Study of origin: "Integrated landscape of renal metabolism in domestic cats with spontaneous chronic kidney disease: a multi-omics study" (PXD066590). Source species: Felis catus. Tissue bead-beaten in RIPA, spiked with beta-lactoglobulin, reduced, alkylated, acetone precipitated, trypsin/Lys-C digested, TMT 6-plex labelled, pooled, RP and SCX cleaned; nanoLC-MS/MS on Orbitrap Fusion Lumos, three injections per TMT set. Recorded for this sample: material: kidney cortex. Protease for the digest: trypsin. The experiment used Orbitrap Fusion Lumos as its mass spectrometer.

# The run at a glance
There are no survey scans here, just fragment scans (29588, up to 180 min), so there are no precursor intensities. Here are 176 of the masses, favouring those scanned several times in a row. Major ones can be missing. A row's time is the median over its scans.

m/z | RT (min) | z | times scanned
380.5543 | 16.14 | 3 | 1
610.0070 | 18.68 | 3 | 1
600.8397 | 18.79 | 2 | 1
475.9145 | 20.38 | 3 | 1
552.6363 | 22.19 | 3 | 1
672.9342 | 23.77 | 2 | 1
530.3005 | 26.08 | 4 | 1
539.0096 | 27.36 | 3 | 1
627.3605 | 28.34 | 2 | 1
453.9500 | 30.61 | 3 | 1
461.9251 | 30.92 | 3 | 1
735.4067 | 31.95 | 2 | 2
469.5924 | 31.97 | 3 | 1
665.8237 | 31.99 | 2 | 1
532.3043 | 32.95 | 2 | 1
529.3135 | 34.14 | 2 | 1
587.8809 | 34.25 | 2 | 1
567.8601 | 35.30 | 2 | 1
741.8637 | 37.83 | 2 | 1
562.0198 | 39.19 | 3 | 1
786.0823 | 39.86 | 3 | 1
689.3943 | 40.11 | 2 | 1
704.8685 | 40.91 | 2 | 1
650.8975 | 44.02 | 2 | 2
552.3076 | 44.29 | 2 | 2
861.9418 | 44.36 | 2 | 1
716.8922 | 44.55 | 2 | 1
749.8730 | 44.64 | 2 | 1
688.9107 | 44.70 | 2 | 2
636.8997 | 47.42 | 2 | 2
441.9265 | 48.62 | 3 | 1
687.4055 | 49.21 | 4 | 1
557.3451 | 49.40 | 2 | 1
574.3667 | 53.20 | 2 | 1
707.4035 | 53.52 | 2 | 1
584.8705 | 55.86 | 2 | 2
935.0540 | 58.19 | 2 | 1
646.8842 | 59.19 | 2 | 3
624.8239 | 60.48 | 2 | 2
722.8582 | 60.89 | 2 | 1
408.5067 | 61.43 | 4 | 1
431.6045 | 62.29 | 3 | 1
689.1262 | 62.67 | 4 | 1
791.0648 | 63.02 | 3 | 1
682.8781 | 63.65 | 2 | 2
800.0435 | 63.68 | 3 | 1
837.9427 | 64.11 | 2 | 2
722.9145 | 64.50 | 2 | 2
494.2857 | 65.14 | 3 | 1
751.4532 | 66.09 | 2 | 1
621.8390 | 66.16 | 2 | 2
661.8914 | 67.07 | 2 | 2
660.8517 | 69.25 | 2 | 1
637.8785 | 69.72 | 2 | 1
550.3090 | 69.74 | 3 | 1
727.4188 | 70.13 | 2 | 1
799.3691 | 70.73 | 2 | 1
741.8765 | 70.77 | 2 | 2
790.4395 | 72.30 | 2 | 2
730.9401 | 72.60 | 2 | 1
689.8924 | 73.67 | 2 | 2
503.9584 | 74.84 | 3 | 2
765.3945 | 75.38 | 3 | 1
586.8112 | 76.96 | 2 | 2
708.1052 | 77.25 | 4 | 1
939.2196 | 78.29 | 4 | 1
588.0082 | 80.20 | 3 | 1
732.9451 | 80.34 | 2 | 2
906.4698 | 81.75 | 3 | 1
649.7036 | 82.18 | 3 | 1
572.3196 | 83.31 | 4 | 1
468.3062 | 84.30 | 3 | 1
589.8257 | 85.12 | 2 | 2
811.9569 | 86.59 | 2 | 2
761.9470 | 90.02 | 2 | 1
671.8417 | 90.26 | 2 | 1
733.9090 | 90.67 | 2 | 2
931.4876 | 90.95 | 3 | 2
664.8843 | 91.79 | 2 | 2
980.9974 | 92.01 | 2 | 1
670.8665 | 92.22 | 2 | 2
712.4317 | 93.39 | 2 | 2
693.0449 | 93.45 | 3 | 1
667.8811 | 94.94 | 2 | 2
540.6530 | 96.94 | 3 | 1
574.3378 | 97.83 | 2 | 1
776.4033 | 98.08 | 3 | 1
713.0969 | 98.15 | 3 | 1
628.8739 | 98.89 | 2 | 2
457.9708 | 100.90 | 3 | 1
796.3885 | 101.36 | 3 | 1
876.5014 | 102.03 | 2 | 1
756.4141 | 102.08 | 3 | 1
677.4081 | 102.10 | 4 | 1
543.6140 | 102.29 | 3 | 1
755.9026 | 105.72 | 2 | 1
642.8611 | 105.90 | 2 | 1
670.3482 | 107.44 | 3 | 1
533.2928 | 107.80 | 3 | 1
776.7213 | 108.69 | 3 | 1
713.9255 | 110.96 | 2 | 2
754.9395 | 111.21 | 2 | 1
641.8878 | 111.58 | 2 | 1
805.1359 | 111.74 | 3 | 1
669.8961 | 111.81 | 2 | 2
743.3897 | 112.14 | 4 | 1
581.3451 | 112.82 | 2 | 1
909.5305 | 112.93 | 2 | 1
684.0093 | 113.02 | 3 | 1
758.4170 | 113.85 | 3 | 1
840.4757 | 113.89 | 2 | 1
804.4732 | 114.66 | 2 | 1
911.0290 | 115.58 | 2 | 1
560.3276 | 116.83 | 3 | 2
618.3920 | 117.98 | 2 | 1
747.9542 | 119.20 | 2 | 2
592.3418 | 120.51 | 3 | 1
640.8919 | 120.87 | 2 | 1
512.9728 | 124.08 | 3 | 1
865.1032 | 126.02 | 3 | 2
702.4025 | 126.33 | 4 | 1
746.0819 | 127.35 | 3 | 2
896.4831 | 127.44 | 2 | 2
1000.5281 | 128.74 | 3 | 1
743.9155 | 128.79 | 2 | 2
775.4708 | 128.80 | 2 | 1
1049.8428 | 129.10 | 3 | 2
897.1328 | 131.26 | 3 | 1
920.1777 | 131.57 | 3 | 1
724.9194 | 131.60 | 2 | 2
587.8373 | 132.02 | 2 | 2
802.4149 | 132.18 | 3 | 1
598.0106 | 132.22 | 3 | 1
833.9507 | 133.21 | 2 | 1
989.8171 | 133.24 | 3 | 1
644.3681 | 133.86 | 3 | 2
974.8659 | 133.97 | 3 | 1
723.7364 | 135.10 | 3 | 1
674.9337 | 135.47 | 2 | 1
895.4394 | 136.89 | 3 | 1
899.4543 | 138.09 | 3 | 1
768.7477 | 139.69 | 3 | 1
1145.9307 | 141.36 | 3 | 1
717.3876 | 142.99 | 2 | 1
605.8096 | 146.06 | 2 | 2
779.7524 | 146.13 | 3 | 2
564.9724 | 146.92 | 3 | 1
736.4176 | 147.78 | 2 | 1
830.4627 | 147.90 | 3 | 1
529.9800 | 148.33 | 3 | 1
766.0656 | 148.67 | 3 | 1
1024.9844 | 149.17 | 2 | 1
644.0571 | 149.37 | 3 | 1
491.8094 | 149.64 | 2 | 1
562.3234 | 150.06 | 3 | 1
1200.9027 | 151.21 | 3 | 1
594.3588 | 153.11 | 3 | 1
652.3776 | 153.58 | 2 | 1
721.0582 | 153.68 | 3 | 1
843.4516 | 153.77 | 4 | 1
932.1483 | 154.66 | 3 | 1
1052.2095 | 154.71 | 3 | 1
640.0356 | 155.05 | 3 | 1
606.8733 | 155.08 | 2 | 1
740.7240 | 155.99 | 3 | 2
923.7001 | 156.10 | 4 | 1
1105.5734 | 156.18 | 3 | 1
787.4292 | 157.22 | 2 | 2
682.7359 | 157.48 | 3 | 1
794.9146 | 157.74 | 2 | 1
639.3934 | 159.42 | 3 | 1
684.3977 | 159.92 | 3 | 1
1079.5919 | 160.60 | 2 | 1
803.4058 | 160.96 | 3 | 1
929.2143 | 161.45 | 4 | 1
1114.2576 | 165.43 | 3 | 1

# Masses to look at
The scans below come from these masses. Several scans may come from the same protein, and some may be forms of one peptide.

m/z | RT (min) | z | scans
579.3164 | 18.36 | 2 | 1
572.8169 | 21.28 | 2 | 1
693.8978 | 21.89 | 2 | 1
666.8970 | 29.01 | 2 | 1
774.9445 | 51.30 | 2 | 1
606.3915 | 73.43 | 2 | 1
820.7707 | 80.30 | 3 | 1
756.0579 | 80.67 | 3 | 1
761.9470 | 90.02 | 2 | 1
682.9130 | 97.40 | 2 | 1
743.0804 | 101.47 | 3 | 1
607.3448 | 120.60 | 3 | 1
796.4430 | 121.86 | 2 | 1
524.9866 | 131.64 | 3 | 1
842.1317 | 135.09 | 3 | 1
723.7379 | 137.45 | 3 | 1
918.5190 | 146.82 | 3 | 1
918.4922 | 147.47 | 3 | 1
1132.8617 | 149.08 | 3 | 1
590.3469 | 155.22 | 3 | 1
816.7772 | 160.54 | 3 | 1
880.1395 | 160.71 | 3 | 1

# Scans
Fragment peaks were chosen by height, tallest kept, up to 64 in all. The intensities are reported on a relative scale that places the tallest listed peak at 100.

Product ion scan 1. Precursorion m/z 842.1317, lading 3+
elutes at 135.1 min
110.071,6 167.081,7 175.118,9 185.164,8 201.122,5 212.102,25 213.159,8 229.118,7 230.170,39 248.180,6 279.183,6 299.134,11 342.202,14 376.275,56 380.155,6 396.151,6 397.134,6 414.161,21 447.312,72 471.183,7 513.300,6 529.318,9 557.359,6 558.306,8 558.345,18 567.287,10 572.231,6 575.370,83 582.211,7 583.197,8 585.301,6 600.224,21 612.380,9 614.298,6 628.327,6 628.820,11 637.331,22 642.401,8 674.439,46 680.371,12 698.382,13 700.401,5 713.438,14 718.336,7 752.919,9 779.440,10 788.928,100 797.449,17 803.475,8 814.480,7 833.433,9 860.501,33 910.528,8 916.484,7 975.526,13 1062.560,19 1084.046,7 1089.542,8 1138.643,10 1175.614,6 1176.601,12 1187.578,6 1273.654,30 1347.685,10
Likeliest peptide: LVGQGATAVLLDLPNSDGEVQAK[TMT6plex]
Match confidence: almost certain
Peak identities: 376.275: y1, 447.312: y2, 575.370: y3, 674.439: y4, 803.475: y5, 860.501: y6, 975.526: y7, 1062.560: y8, 1176.601: y9, 1273.654: y10, 637.331: y10^2, 213.159: b2, 698.382: b8, 797.449: b9, 910.528: b10, 1138.643: b12, 557.359: y3-H2O, 558.345: y3-NH3, 628.327: y10-H2O^2, 628.820: y10-NH3^2, 680.371: b8-H2O, 779.440: b9-H2O, 185.164: a2, 201.122: int(LD-CO), 212.102: int(PN), 229.118: int(LD), 299.134: int(PNS), 342.202: int(LLD), 414.161: int(PNSD), 471.183: int(PNSDG), 600.224: int(PNSDGE), 230.170: cleaved tag

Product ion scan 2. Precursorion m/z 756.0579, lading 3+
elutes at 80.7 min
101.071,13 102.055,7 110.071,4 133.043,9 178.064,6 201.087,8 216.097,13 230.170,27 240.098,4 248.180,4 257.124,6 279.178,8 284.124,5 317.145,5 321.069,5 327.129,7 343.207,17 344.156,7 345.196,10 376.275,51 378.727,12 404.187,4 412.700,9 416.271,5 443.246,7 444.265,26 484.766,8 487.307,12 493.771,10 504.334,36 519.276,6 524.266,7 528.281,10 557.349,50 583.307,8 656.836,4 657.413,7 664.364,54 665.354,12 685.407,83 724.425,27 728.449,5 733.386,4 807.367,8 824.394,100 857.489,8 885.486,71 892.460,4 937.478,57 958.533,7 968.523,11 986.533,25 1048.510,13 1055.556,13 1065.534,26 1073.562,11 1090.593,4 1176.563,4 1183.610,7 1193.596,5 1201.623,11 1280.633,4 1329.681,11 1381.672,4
Likeliest peptide: [TMT6plex]-DVLQAETSQQLC[Carbamidomethyl]C[Carbamidomethyl]QK[TMT6plex]
Match confidence: almost certain
Peak identities: 376.275: y1, 504.334: y2, 664.364: y3, 824.394: y4, 412.700: y4^2, 937.478: y5, 1065.534: y6, 1193.596: y7, 1280.633: y8, 1381.672: y9, 345.196: b1, 444.265: b2, 557.349: b3, 685.407: b4, 885.486: b6, 986.533: b7, 1073.562: b8, 1201.623: b9, 1329.681: b10, 487.307: y2-NH3, 807.367: y4-NH3, 404.187: y4-NH3^2, 1048.510: y6-NH3, 1176.563: y7-NH3, 968.523: b7-H2O, 1055.556: b8-H2O, 1183.610: b9-H2O, 416.271: a2, 657.413: a4, 857.489: a6, 958.533: a7, 201.087: int(AE), 216.097: int(SQ), 257.124: int(QQ), 317.145: int(TSQ), 321.069: int(C[Carbamidomethyl]C[Carbamidomethyl]), 344.156: int(SQQ), 101.071: Q immonium, 102.055: E immonium, 133.043: C(cam) immonium, 230.170: cleaved tag

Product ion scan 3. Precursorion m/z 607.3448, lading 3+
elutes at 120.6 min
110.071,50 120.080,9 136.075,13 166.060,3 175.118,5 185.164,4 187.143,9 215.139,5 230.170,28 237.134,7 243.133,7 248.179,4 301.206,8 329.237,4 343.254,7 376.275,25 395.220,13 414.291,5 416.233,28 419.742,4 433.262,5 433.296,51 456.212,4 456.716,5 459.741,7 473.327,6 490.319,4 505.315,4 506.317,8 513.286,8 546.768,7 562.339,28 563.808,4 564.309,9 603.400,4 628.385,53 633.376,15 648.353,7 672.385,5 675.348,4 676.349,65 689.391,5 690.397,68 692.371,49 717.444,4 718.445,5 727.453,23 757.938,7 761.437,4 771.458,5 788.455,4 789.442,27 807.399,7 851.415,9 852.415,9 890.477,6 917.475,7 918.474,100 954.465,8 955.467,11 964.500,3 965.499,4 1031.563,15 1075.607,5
Likeliest peptide: [TMT6plex]-ADPYIEIVGAEGK[TMT6plex]
Match confidence: almost certain
Peak identities: 376.275: y1, 433.296: y2, 562.339: y3, 633.376: y4, 690.397: y5, 301.206: b1, 416.233: b2, 513.286: b3, 676.349: b4, 918.474: b6, 1031.563: b7, 672.385: y5-H2O, 771.458: y6-H2O, 648.353: a4, 890.477: a6, 215.139: int(IE-CO), 243.133: int(IE), 136.075: Y immonium, 230.170: cleaved tag

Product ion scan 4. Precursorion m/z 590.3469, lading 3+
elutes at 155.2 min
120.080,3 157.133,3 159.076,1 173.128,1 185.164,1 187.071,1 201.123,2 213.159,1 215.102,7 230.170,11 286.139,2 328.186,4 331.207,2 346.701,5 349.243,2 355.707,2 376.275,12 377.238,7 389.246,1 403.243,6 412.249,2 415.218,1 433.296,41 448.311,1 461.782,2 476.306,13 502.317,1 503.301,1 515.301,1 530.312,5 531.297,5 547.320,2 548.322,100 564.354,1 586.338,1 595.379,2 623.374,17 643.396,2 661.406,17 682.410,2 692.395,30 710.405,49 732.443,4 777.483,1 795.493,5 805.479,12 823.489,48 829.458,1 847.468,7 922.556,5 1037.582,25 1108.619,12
Likeliest peptide: [TMT6plex]-FVFSLVDAIN[Deamidated]GK[TMT6plex]
Match confidence: almost certain
Peak identities: 376.275: y1, 433.296: y2, 548.322: y3, 661.406: y4, 331.207: y4^2, 732.443: y5, 847.468: y6, 530.312: y8^2, 377.238: b1, 476.306: b2, 623.374: b3, 710.405: b4, 823.489: b5, 922.556: b6, 1037.582: b7, 1108.619: b8, 531.297: y3-NH3, 643.396: y4-H2O, 829.458: y6-H2O, 692.395: b4-H2O, 805.479: b5-H2O, 349.243: a1, 448.311: a2, 595.379: a3, 682.410: a4, 795.493: a5, 159.076: int(DA-CO), 173.128: int(SL-CO), 185.164: int(LV-CO), 187.071: int(DA), 201.123: int(SL), 213.159: int(LV), 215.102: int(VD), 286.139: int(VDA), 328.186: int(LVD), 415.218: int(SLVD), 120.080: F immonium, 230.170: cleaved tag

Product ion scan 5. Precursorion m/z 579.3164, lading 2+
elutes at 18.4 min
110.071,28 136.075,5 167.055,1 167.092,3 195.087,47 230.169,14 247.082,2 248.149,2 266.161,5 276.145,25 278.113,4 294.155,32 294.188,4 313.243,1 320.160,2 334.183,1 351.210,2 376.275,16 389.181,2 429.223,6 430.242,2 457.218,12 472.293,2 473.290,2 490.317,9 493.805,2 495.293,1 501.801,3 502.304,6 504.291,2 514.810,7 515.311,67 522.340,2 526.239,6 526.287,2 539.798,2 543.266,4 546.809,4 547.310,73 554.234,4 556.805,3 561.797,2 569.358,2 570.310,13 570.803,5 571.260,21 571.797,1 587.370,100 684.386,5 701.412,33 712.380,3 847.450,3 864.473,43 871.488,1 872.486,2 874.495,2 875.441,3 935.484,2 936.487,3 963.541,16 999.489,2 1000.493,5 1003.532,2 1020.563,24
Likeliest peptide: HGVYNPNK[TMT6plex]
Match confidence: almost certain
Peak identities: 376.275: y1, 490.317: y2, 587.370: y3, 701.412: y4, 351.210: y4^2, 864.473: y5, 963.541: y6, 1020.563: y7, 195.087: b2, 294.155: b3, 457.218: b4, 571.260: b5, 473.290: y2-NH3, 569.358: y3-H2O, 684.386: y4-NH3, 847.450: y5-NH3, 1003.532: y7-NH3, 276.145: b3-H2O, 554.234: b5-NH3, 167.092: a2, 266.161: a3, 429.223: a4, 543.266: a5, 570.310: p-H2O^2, 570.803: p-NH3^2, 278.113: int(YN), 320.160: int(GVY), 110.071: H immonium, 136.075: Y immonium, 230.169: cleaved tag

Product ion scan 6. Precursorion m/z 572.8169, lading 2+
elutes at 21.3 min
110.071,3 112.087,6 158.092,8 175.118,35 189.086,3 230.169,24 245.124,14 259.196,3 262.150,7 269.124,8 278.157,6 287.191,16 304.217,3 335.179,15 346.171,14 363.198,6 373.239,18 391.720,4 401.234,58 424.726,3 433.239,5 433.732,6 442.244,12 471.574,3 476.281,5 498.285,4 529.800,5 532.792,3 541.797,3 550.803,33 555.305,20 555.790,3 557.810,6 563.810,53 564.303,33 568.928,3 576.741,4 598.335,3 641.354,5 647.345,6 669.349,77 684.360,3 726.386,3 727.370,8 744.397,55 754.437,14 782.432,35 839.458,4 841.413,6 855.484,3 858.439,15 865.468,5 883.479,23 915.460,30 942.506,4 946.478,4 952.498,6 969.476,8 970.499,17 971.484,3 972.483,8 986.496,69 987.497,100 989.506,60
Likeliest peptide: [TMT6plex]-GNPGNITSR
Match confidence: almost certain
Peak identities: 175.118: y1, 262.150: y2, 363.198: y3, 476.281: y4, 647.345: y6, 744.397: y7, 858.439: y8, 287.191: b1, 401.234: b2, 498.285: b3, 555.305: b4, 669.349: b5, 782.432: b6, 883.479: b7, 158.092: y1-NH3, 245.124: y2-NH3, 346.171: y3-NH3, 726.386: y7-H2O, 727.370: y7-NH3, 841.413: y8-NH3, 865.468: b7-H2O, 952.498: b8-H2O, 259.196: a1, 373.239: a2, 641.354: a5, 754.437: a6, 855.484: a7, 563.810: p-H2O^2, 564.303: p-NH3^2, 189.086: int(TS), 269.124: int(NPG), 112.087: R-NH3 immonium, 230.169: cleaved tag

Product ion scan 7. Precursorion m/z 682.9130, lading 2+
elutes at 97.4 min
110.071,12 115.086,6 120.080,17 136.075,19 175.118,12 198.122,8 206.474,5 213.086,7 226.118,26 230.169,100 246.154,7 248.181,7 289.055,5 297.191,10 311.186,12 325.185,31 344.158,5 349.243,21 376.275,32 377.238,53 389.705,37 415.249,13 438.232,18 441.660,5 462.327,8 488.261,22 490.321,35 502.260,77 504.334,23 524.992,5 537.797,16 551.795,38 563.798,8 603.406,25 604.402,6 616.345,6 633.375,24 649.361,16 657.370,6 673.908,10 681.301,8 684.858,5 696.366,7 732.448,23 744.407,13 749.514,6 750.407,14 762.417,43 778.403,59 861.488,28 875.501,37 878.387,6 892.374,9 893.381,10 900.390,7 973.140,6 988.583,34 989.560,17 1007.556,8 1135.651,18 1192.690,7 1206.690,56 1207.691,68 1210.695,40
Likeliest peptide: [TMT6plex]-IFLEEQK[TMT6plex]
Match confidence: about even
Could also be: [TMT6plex]-FIELEQK[TMT6plex], less likely
Peak identities, taking the likeliest candidate: 376.275: y1, 504.334: y2, 633.375: y3, 762.417: y4, 875.501: y5, 490.321: b2, 603.406: b3, 732.448: b4, 861.488: b5, 616.345: y3-NH3, 744.407: y4-H2O, 462.327: a2, 673.908: p-H2O^2, 120.080: F immonium, 230.169: cleaved tag

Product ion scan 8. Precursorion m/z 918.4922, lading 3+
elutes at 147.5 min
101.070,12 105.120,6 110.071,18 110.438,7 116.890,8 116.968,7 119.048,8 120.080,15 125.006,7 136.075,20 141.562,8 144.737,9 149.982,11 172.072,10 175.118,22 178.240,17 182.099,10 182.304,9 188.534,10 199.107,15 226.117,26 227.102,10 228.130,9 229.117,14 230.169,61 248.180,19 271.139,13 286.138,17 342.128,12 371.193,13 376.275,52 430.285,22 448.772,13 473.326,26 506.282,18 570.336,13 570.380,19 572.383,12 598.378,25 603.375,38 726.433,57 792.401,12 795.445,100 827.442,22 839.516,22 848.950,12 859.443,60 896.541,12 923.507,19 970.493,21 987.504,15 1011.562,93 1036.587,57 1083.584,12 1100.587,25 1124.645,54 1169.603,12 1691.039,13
Likeliest peptide: [TMT6plex]-LSPAQLGDIC[Carbamidomethyl]VGNVLQPGAGAIM[Oxidation]AR
Match confidence: almost certain
Peak identities: 175.118: y1, 859.443: y9, 987.504: y10, 1100.587: y11, 430.285: b2, 598.378: b4, 726.433: b5, 839.516: b6, 896.541: b7, 1011.562: b8, 1124.645: b9, 570.336: y6-CH4SO, 795.445: y9-CH4SO, 923.507: y10-CH4SO, 1036.587: y11-CH4SO, 570.380: a4, 226.117: int(PGA), 271.139: int(VGN), 286.138: int(LGD), 101.070: Q immonium, 230.169: cleaved tag

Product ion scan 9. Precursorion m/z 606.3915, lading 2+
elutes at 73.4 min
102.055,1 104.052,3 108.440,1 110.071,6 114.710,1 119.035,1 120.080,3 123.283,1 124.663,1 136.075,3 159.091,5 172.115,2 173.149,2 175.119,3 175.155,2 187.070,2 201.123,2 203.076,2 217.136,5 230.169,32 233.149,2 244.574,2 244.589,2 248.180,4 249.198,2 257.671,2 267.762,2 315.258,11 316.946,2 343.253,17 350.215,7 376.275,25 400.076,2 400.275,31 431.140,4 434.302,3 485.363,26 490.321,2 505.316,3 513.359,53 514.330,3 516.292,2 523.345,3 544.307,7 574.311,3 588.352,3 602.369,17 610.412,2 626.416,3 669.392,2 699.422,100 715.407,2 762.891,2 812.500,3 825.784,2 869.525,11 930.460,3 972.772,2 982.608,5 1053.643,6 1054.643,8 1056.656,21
Likeliest peptide: [TMT6plex]-LGLPPEK[TMT6plex]
Match confidence: almost certain
Peak identities: 376.275: y1, 505.316: y2, 602.369: y3, 699.422: y4, 350.215: y4^2, 812.500: y5, 869.525: y6, 343.253: b1, 400.275: b2, 513.359: b3, 610.412: b4, 315.258: a1, 485.363: a3, 102.055: E immonium, 230.169: cleaved tag

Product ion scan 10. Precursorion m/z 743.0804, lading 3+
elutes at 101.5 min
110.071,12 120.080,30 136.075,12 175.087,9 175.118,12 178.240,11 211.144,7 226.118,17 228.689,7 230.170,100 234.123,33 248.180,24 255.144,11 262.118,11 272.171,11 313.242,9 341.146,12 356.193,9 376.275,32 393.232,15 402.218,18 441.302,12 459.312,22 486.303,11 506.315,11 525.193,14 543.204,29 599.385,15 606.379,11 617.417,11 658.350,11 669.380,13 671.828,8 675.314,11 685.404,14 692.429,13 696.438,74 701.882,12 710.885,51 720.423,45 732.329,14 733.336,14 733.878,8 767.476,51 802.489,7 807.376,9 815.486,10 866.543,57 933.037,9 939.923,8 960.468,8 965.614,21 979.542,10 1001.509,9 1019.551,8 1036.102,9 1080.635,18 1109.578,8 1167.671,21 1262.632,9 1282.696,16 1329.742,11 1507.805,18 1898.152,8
Likeliest peptide: NFTK[TMT6plex]PQDSDVVAPLITPR
Match confidence: almost certain
Peak identities: 175.118: y1, 272.171: y2, 486.303: y4, 599.385: y5, 696.438: y6, 767.476: y7, 866.543: y8, 965.614: y9, 1080.635: y10, 1167.671: y11, 1282.696: y12, 1507.805: y14, 933.037: y15^2, 262.118: b2, 720.423: b4, 255.144: y2-NH3, 356.193: y3-NH3, 234.123: a2, 692.429: a4, 211.144: int(PL), 226.118: int(PQ), 341.146: int(PQD), 441.302: int(TK[TMT6plex]-H2O), 459.312: int(TK[TMT6plex]), 543.204: int(PQDSD), 606.379: int(FTK[TMT6plex]), 120.080: F immonium, 230.170: cleaved tag

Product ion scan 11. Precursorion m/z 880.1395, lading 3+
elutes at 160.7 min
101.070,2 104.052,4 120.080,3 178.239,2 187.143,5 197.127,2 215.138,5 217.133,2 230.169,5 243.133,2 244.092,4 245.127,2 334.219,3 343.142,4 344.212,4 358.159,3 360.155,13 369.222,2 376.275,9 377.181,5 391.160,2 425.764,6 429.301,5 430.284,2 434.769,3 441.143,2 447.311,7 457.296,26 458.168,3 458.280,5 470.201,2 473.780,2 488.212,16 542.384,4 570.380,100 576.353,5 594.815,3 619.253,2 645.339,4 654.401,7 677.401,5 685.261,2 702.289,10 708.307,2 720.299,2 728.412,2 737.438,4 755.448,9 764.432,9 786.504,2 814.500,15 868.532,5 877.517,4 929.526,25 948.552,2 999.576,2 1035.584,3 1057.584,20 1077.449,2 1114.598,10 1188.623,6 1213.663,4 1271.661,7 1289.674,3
Likeliest peptide: [TMT6plex]-DIPVTIMDVFDQSALSTEAK[TMT6plex]
Match confidence: almost certain
Peak identities: 376.275: y1, 447.311: y2, 576.353: y3, 677.401: y4, 764.432: y5, 877.517: y6, 948.552: y7, 1035.584: y8, 458.280: b2, 654.401: b4, 755.448: b5, 868.532: b6, 999.576: b7, 1114.598: b8, 1213.663: b9, 429.301: y2-H2O, 737.438: b5-H2O, 430.284: a2, 360.155: int(IMD), 391.160: int(FDQ), 101.070: Q immonium, 104.052: M immonium, 120.080: F immonium, 230.169: cleaved tag

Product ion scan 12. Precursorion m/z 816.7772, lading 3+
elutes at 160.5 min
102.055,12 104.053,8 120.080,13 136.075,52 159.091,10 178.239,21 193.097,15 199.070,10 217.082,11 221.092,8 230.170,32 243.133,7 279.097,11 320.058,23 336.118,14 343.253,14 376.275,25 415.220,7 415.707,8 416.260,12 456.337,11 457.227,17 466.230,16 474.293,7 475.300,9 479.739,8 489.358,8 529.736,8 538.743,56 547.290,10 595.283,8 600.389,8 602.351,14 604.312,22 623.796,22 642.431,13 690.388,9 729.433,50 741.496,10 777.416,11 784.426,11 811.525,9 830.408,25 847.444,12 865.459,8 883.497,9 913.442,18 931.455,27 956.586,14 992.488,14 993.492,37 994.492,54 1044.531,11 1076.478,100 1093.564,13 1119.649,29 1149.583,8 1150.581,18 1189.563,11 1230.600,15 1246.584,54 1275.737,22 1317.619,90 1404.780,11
Likeliest peptide: [TMT6plex]-STEGPETIEGVYNTVLLAIGR
Match confidence: almost certain
Peak identities: 416.260: y4, 642.431: y6, 741.496: y7, 956.586: y9, 1119.649: y10, 1275.737: y12, 1404.780: y13, 547.290: b3, 604.312: b4, 830.408: b6, 931.455: b7, 1044.531: b8, 1230.600: b10, 913.442: b7-H2O, 102.055: E immonium, 136.075: Y immonium, 230.170: cleaved tag

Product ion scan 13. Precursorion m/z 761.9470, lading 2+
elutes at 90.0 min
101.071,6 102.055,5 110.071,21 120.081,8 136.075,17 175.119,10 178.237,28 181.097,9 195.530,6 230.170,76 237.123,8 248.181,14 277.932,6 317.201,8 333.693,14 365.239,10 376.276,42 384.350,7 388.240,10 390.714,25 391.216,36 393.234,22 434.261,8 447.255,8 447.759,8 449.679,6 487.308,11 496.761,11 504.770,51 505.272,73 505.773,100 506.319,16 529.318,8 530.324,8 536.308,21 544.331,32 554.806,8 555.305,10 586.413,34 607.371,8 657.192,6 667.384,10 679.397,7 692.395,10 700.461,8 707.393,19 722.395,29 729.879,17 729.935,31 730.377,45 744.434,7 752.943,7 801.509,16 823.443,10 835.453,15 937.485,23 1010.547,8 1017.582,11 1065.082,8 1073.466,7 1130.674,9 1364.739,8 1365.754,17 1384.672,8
Likeliest peptide: [TMT6plex]-YITDTNPLK[TMT6plex]
Match confidence: almost certain
Peak identities: 376.276: y1, 586.413: y3, 700.461: y4, 801.509: y5, 1017.582: y7, 1130.674: y8, 393.234: b1, 506.319: b2, 607.371: b3, 722.395: b4, 823.443: b5, 937.485: b6, 365.239: a1, 752.943: p-H2O^2, 136.075: Y immonium, 230.170: cleaved tag

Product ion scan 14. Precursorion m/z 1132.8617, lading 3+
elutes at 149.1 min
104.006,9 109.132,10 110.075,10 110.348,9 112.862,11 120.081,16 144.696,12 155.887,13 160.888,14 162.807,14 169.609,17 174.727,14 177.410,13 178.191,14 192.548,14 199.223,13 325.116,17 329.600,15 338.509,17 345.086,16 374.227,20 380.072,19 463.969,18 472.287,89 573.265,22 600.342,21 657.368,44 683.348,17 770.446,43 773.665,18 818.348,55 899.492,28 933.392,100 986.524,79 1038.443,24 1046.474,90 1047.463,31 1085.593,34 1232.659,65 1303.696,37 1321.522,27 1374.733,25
Likeliest peptide: [TMT6plex]-EC[Carbamidomethyl]GQDNIC[Carbamidomethyl]DSNLQMQAAFVSELGQPLSR
Match confidence: highly likely
Peak identities: 472.287: y4, 600.342: y5, 657.368: y6, 770.446: y7, 899.492: y8, 986.524: y9, 1085.593: y10, 1232.659: y11, 1303.696: y12, 1374.733: y13, 933.392: b6, 1046.474: b7, 1321.522: b9, 120.081: F immonium

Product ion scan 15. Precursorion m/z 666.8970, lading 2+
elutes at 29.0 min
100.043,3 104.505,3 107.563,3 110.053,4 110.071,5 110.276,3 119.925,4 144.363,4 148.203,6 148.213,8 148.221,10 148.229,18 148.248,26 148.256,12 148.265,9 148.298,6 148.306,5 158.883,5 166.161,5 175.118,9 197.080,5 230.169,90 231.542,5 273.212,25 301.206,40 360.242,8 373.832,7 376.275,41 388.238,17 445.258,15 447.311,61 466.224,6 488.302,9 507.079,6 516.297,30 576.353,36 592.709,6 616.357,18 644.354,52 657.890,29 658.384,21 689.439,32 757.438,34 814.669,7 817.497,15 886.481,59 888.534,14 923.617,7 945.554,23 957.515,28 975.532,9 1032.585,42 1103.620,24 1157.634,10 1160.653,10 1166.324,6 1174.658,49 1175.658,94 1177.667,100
Likeliest peptide: [TMT6plex]-ASGAQLEAK[TMT6plex]
Match confidence: almost certain
Peak identities: 376.275: y1, 447.311: y2, 576.353: y3, 689.439: y4, 817.497: y5, 888.534: y6, 945.554: y7, 1032.585: y8, 301.206: b1, 388.238: b2, 445.258: b3, 516.297: b4, 644.354: b5, 757.438: b6, 886.481: b7, 957.515: b8, 273.212: a1, 360.242: a2, 488.302: a4, 616.357: a5, 657.890: p-H2O^2, 658.384: p-NH3^2, 230.169: cleaved tag

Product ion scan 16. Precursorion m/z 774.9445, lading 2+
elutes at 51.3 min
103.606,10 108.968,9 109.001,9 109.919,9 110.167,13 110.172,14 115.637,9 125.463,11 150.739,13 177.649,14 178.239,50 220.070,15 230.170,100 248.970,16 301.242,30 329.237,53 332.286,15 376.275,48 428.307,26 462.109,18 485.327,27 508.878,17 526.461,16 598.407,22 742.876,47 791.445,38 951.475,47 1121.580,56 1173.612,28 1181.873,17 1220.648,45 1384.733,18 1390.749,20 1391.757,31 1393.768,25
Likeliest peptide: [TMT6plex]-VVGIC[Carbamidomethyl]GTQEK[TMT6plex]
Match confidence: almost certain
Peak identities: 376.275: y1, 791.445: y5, 951.475: y6, 1121.580: y8, 1220.648: y9, 329.237: b1, 428.307: b2, 485.327: b3, 598.407: b4, 1173.612: b9, 301.242: a1, 230.170: cleaved tag

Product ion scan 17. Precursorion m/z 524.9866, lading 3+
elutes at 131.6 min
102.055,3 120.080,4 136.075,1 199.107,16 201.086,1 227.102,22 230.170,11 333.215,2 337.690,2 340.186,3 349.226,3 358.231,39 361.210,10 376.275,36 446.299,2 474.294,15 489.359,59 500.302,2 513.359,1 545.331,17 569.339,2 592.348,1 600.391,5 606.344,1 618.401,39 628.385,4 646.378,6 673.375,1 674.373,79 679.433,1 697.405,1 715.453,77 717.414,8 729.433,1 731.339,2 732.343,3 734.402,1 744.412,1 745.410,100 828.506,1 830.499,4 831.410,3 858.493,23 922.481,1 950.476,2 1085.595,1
Likeliest peptide: [TMT6plex]-MIAEALPELK[TMT6plex]
Match confidence: almost certain
Peak identities: 376.275: y1, 489.359: y2, 618.401: y3, 715.453: y4, 358.231: y4^2, 361.210: b1, 474.294: b2, 545.331: b3, 674.373: b4, 745.410: b5, 858.493: b6, 600.391: y3-H2O, 349.226: y4-H2O^2, 333.215: a1, 446.299: a2, 646.378: a4, 717.414: a5, 830.499: a6, 199.107: int(PE-CO), 201.086: int(AE), 227.102: int(PE), 340.186: int(LPE), 102.055: E immonium, 230.170: cleaved tag

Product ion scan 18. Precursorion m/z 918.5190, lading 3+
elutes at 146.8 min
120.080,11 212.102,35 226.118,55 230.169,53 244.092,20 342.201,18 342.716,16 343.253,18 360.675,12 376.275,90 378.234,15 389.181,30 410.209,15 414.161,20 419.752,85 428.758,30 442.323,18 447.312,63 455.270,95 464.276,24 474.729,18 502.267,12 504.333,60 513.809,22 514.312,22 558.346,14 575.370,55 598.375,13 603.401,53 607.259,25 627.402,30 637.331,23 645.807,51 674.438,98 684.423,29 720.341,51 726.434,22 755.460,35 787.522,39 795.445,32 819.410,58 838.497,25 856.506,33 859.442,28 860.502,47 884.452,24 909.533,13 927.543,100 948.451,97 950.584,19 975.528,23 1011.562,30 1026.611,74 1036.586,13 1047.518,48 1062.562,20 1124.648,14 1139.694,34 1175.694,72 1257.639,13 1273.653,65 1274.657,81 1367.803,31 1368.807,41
Relative to scan 1, this peptide measures about 229.16 Da heavier. Shared peaks include scan 1's y2, y3, y4, y6, y7, y8, y10 and y10^2. Shifted by that mass: that scan's b2 to 442.323, b8 to 927.543, b9 to 1026.611, b10 to 1139.694, b12 to 1367.803.
Likeliest peptide: [TMT6plex]-LVGQGATAVLLDLPNSDGEVQAK[TMT6plex]
Match confidence: almost certain
Peak identities: 376.275: y1, 447.312: y2, 575.370: y3, 674.438: y4, 860.502: y6, 975.528: y7, 1062.562: y8, 1273.653: y10, 637.331: y10^2, 343.253: b1, 442.323: b2, 627.402: b4, 684.423: b5, 755.460: b6, 856.506: b7, 927.543: b8, 1026.611: b9, 1139.694: b10, 1367.803: b12, 558.346: y3-NH3, 838.497: b7-H2O, 909.533: b8-H2O, 342.201: int(LLD), 414.161: int(PNSD), 230.169: cleaved tag, 1274.657: y10 M+1, 1368.807: b12 M+1
Probably co-isolated: [TMT6plex]-LSPAQLGDIC[Carbamidomethyl]VGNVLQPGAGAIM[Oxidation]AR (3+, m/z 918.49): 598.375: b4, 726.434: b5, 859.442: y9, 1011.562: b8, 1124.648: b9

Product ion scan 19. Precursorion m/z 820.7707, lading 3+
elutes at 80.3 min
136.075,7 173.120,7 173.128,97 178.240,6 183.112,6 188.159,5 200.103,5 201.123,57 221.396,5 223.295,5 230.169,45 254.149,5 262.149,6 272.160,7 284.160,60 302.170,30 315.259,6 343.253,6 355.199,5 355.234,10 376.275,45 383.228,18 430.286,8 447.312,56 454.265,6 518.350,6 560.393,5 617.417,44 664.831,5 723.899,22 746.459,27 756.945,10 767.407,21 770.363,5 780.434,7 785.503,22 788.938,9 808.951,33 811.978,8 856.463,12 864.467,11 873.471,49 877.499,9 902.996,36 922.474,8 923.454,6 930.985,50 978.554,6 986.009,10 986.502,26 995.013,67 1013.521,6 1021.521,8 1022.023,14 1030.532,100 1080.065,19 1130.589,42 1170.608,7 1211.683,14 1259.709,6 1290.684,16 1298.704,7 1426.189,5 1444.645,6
Likeliest peptide: SITVAQDEGIRPNTTMEGLAK[TMT6plex]
Match confidence: almost certain
Peak identities: 376.275: y1, 447.312: y2, 560.393: y3, 617.417: y4, 746.459: y5, 877.499: y6, 978.554: y7, 1290.684: y10, 723.899: y11^2, 780.434: y12^2, 808.951: y13^2, 873.471: y14^2, 930.985: y15^2, 995.013: y16^2, 1030.532: y17^2, 1080.065: y18^2, 1130.589: y19^2, 201.123: b2, 302.170: b3, 1170.608: b11, 430.286: y2-NH3, 864.467: y14-H2O^2, 922.474: y15-NH3^2, 986.009: y16-H2O^2, 986.502: y16-NH3^2, 1021.521: y17-H2O^2, 1022.023: y17-NH3^2, 183.112: b2-H2O, 284.160: b3-H2O, 383.228: b4-H2O, 454.265: b5-H2O, 173.128: a2, 200.103: int(AQ), 254.149: int(TVA-H2O), 272.160: int(TVA), 230.169: cleaved tag

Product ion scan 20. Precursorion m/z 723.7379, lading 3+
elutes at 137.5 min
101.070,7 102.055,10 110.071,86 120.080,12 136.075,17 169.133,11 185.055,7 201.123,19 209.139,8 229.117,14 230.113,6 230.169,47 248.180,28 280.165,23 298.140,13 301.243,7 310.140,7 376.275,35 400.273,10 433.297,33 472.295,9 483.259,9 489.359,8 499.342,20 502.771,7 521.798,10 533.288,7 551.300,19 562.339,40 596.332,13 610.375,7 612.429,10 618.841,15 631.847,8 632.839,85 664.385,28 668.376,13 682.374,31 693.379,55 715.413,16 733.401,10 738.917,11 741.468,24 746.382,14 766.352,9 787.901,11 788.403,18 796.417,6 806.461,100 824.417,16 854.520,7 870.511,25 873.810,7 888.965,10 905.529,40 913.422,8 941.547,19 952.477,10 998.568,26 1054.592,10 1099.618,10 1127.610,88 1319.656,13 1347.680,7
Likeliest peptide: [TMT6plex]-VAVLEEAGEHVLMEGK[TMT6plex]
Match confidence: almost certain
Peak identities: 376.275: y1, 433.297: y2, 562.339: y3, 693.379: y4, 806.461: y5, 905.529: y6, 521.798: y7^2, 400.273: b2, 499.342: b3, 612.429: b4, 741.468: b5, 870.511: b6, 941.547: b7, 998.568: b8, 1127.610: b9, 632.839: b10^2, 682.374: b11^2, 738.917: b12^2, 301.243: a1, 1099.618: a9, 102.055: E immonium, 110.071: H immonium, 230.169: cleaved tag

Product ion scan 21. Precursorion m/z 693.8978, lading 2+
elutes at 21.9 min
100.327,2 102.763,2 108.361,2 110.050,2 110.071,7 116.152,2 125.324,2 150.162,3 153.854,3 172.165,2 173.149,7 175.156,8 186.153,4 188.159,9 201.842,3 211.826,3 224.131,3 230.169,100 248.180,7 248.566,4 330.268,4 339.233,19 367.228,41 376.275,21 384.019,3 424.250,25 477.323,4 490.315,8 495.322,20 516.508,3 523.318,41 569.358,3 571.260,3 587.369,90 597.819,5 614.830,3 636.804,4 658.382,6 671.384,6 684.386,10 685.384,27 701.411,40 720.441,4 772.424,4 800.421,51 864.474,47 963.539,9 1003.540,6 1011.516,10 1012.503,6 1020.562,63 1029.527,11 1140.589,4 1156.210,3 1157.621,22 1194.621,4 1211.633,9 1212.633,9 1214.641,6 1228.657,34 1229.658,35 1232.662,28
Relative to scan 5, the neutral mass is about 229.16 Da heavier. Recurring here: scan 5's y1, y2, y3, y4, y5, y6 and y7. Shifted by that mass: scan 5's b2 to 424.250, b3 to 523.318, b5 to 800.421.
Likeliest peptide: [TMT6plex]-HGVYNPNK[TMT6plex]
Match confidence: almost certain
Peak identities: 376.275: y1, 490.315: y2, 587.369: y3, 701.411: y4, 864.474: y5, 963.539: y6, 1020.562: y7, 367.228: b1, 424.250: b2, 523.318: b3, 800.421: b5, 1011.516: b7, 569.358: y3-H2O, 684.386: y4-NH3, 1003.540: y7-NH3, 339.233: a1, 495.322: a3, 772.424: a5, 685.384: p-NH3^2, 110.071: H immonium, 230.169: cleaved tag

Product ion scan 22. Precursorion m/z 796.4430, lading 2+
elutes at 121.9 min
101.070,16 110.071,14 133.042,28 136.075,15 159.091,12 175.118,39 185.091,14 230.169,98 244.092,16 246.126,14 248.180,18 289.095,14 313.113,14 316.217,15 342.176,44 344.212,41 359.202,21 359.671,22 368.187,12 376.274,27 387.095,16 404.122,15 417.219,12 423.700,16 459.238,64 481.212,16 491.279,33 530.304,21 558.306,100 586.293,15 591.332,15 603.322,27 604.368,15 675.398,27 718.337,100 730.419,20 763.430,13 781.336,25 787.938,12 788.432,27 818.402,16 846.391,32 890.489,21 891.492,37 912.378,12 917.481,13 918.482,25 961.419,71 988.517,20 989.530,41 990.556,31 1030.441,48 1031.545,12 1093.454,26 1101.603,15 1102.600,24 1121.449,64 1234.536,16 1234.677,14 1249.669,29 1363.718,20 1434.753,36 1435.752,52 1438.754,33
Likeliest peptide: [TMT6plex]-NFLASQVPFPSR
Match confidence: almost certain
Peak identities: 175.118: y1, 359.202: y3, 603.322: y5, 917.481: y8, 459.238: y8^2, 988.517: y9, 1101.603: y10, 344.212: b1, 491.279: b2, 604.368: b3, 675.398: b4, 890.489: b6, 342.176: y3-NH3, 586.293: y5-NH3, 316.217: a1, 101.070: Q immonium, 230.169: cleaved tag

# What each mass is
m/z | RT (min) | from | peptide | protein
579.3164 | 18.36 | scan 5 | HGVYNPNK[TMT6plex] | MDH2
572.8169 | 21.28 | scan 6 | [TMT6plex]-GNPGNITSR | ACAA1
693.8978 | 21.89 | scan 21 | [TMT6plex]-HGVYNPNK[TMT6plex] | MDH2
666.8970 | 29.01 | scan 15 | [TMT6plex]-ASGAQLEAK[TMT6plex] | TMEM109
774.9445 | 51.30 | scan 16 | [TMT6plex]-VVGIC[Carbamidomethyl]GTQEK[TMT6plex] | PTGR2
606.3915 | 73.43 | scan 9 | [TMT6plex]-LGLPPEK[TMT6plex] | ACAA1
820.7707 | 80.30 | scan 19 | SITVAQDEGIRPNTTMEGLAK[TMT6plex] | ACAA1
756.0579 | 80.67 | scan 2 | [TMT6plex]-DVLQAETSQQLC[Carbamidomethyl]C[Carbamidomethyl]QK[TMT6plex] | SNX6
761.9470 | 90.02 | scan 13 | [TMT6plex]-YITDTNPLK[TMT6plex] | MGAM
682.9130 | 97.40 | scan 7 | [TMT6plex]-IFLEEQK[TMT6plex] (uncertain) | -
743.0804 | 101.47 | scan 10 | NFTK[TMT6plex]PQDSDVVAPLITPR | SAMHD1
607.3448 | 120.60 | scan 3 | [TMT6plex]-ADPYIEIVGAEGK[TMT6plex] | SAMHD1
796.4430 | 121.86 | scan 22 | [TMT6plex]-NFLASQVPFPSR | HSD17B10
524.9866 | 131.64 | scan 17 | [TMT6plex]-MIAEALPELK[TMT6plex] | MDH2
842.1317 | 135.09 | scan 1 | LVGQGATAVLLDLPNSDGEVQAK[TMT6plex] | HSD17B10
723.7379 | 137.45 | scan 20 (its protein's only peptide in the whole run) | [TMT6plex]-VAVLEEAGEHVLMEGK[TMT6plex] | NUDCD3 (rests on one peptide)
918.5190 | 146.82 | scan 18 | [TMT6plex]-LVGQGATAVLLDLPNSDGEVQAK[TMT6plex] | HSD17B10
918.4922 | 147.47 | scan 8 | [TMT6plex]-LSPAQLGDIC[Carbamidomethyl]VGNVLQPGAGAIM[Oxidation]AR | ACAA1
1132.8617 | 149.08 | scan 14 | [TMT6plex]-EC[Carbamidomethyl]GQDNIC[Carbamidomethyl]DSNLQMQAAFVSELGQPLSR | ITGA3
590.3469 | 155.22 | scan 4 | [TMT6plex]-FVFSLVDAIN[Deamidated]GK[TMT6plex] | MDH2
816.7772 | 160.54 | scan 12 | [TMT6plex]-STEGPETIEGVYNTVLLAIGR | TXNRD3
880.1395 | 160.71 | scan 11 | [TMT6plex]-DIPVTIMDVFDQSALSTEAK[TMT6plex] | SPG21

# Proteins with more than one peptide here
- Scans 1, 18 and 22: 2 peptides of Ketoreductase domain-containing protein (HSD17B10, A0ABI7W894). These scans cover residues 30-52 and 215-226 of its 261 residues.
- Scans 3 and 10: 2 peptides of Deoxynucleoside triphosphate triphosphohydrolase SAMHD1 (SAMHD1, M3WHZ0). These scans cover residues 393-405 and 578-595 of its 627 residues.
- Scans 4, 5, 17 and 21: 3 peptides of Malate dehydrogenase, mitochondrial (MDH2, K0J107). These scans cover residues 158-165, 258-269 and 315-324 of its 338 residues.
- Scans 6, 8, 9 and 19: 4 peptides of Acetyl-CoA acyltransferase 1 (ACAA1, A0ABI7WP67). These scans cover residues 80-104, 161-169, 241-261 and 361-367 of its 426 residues.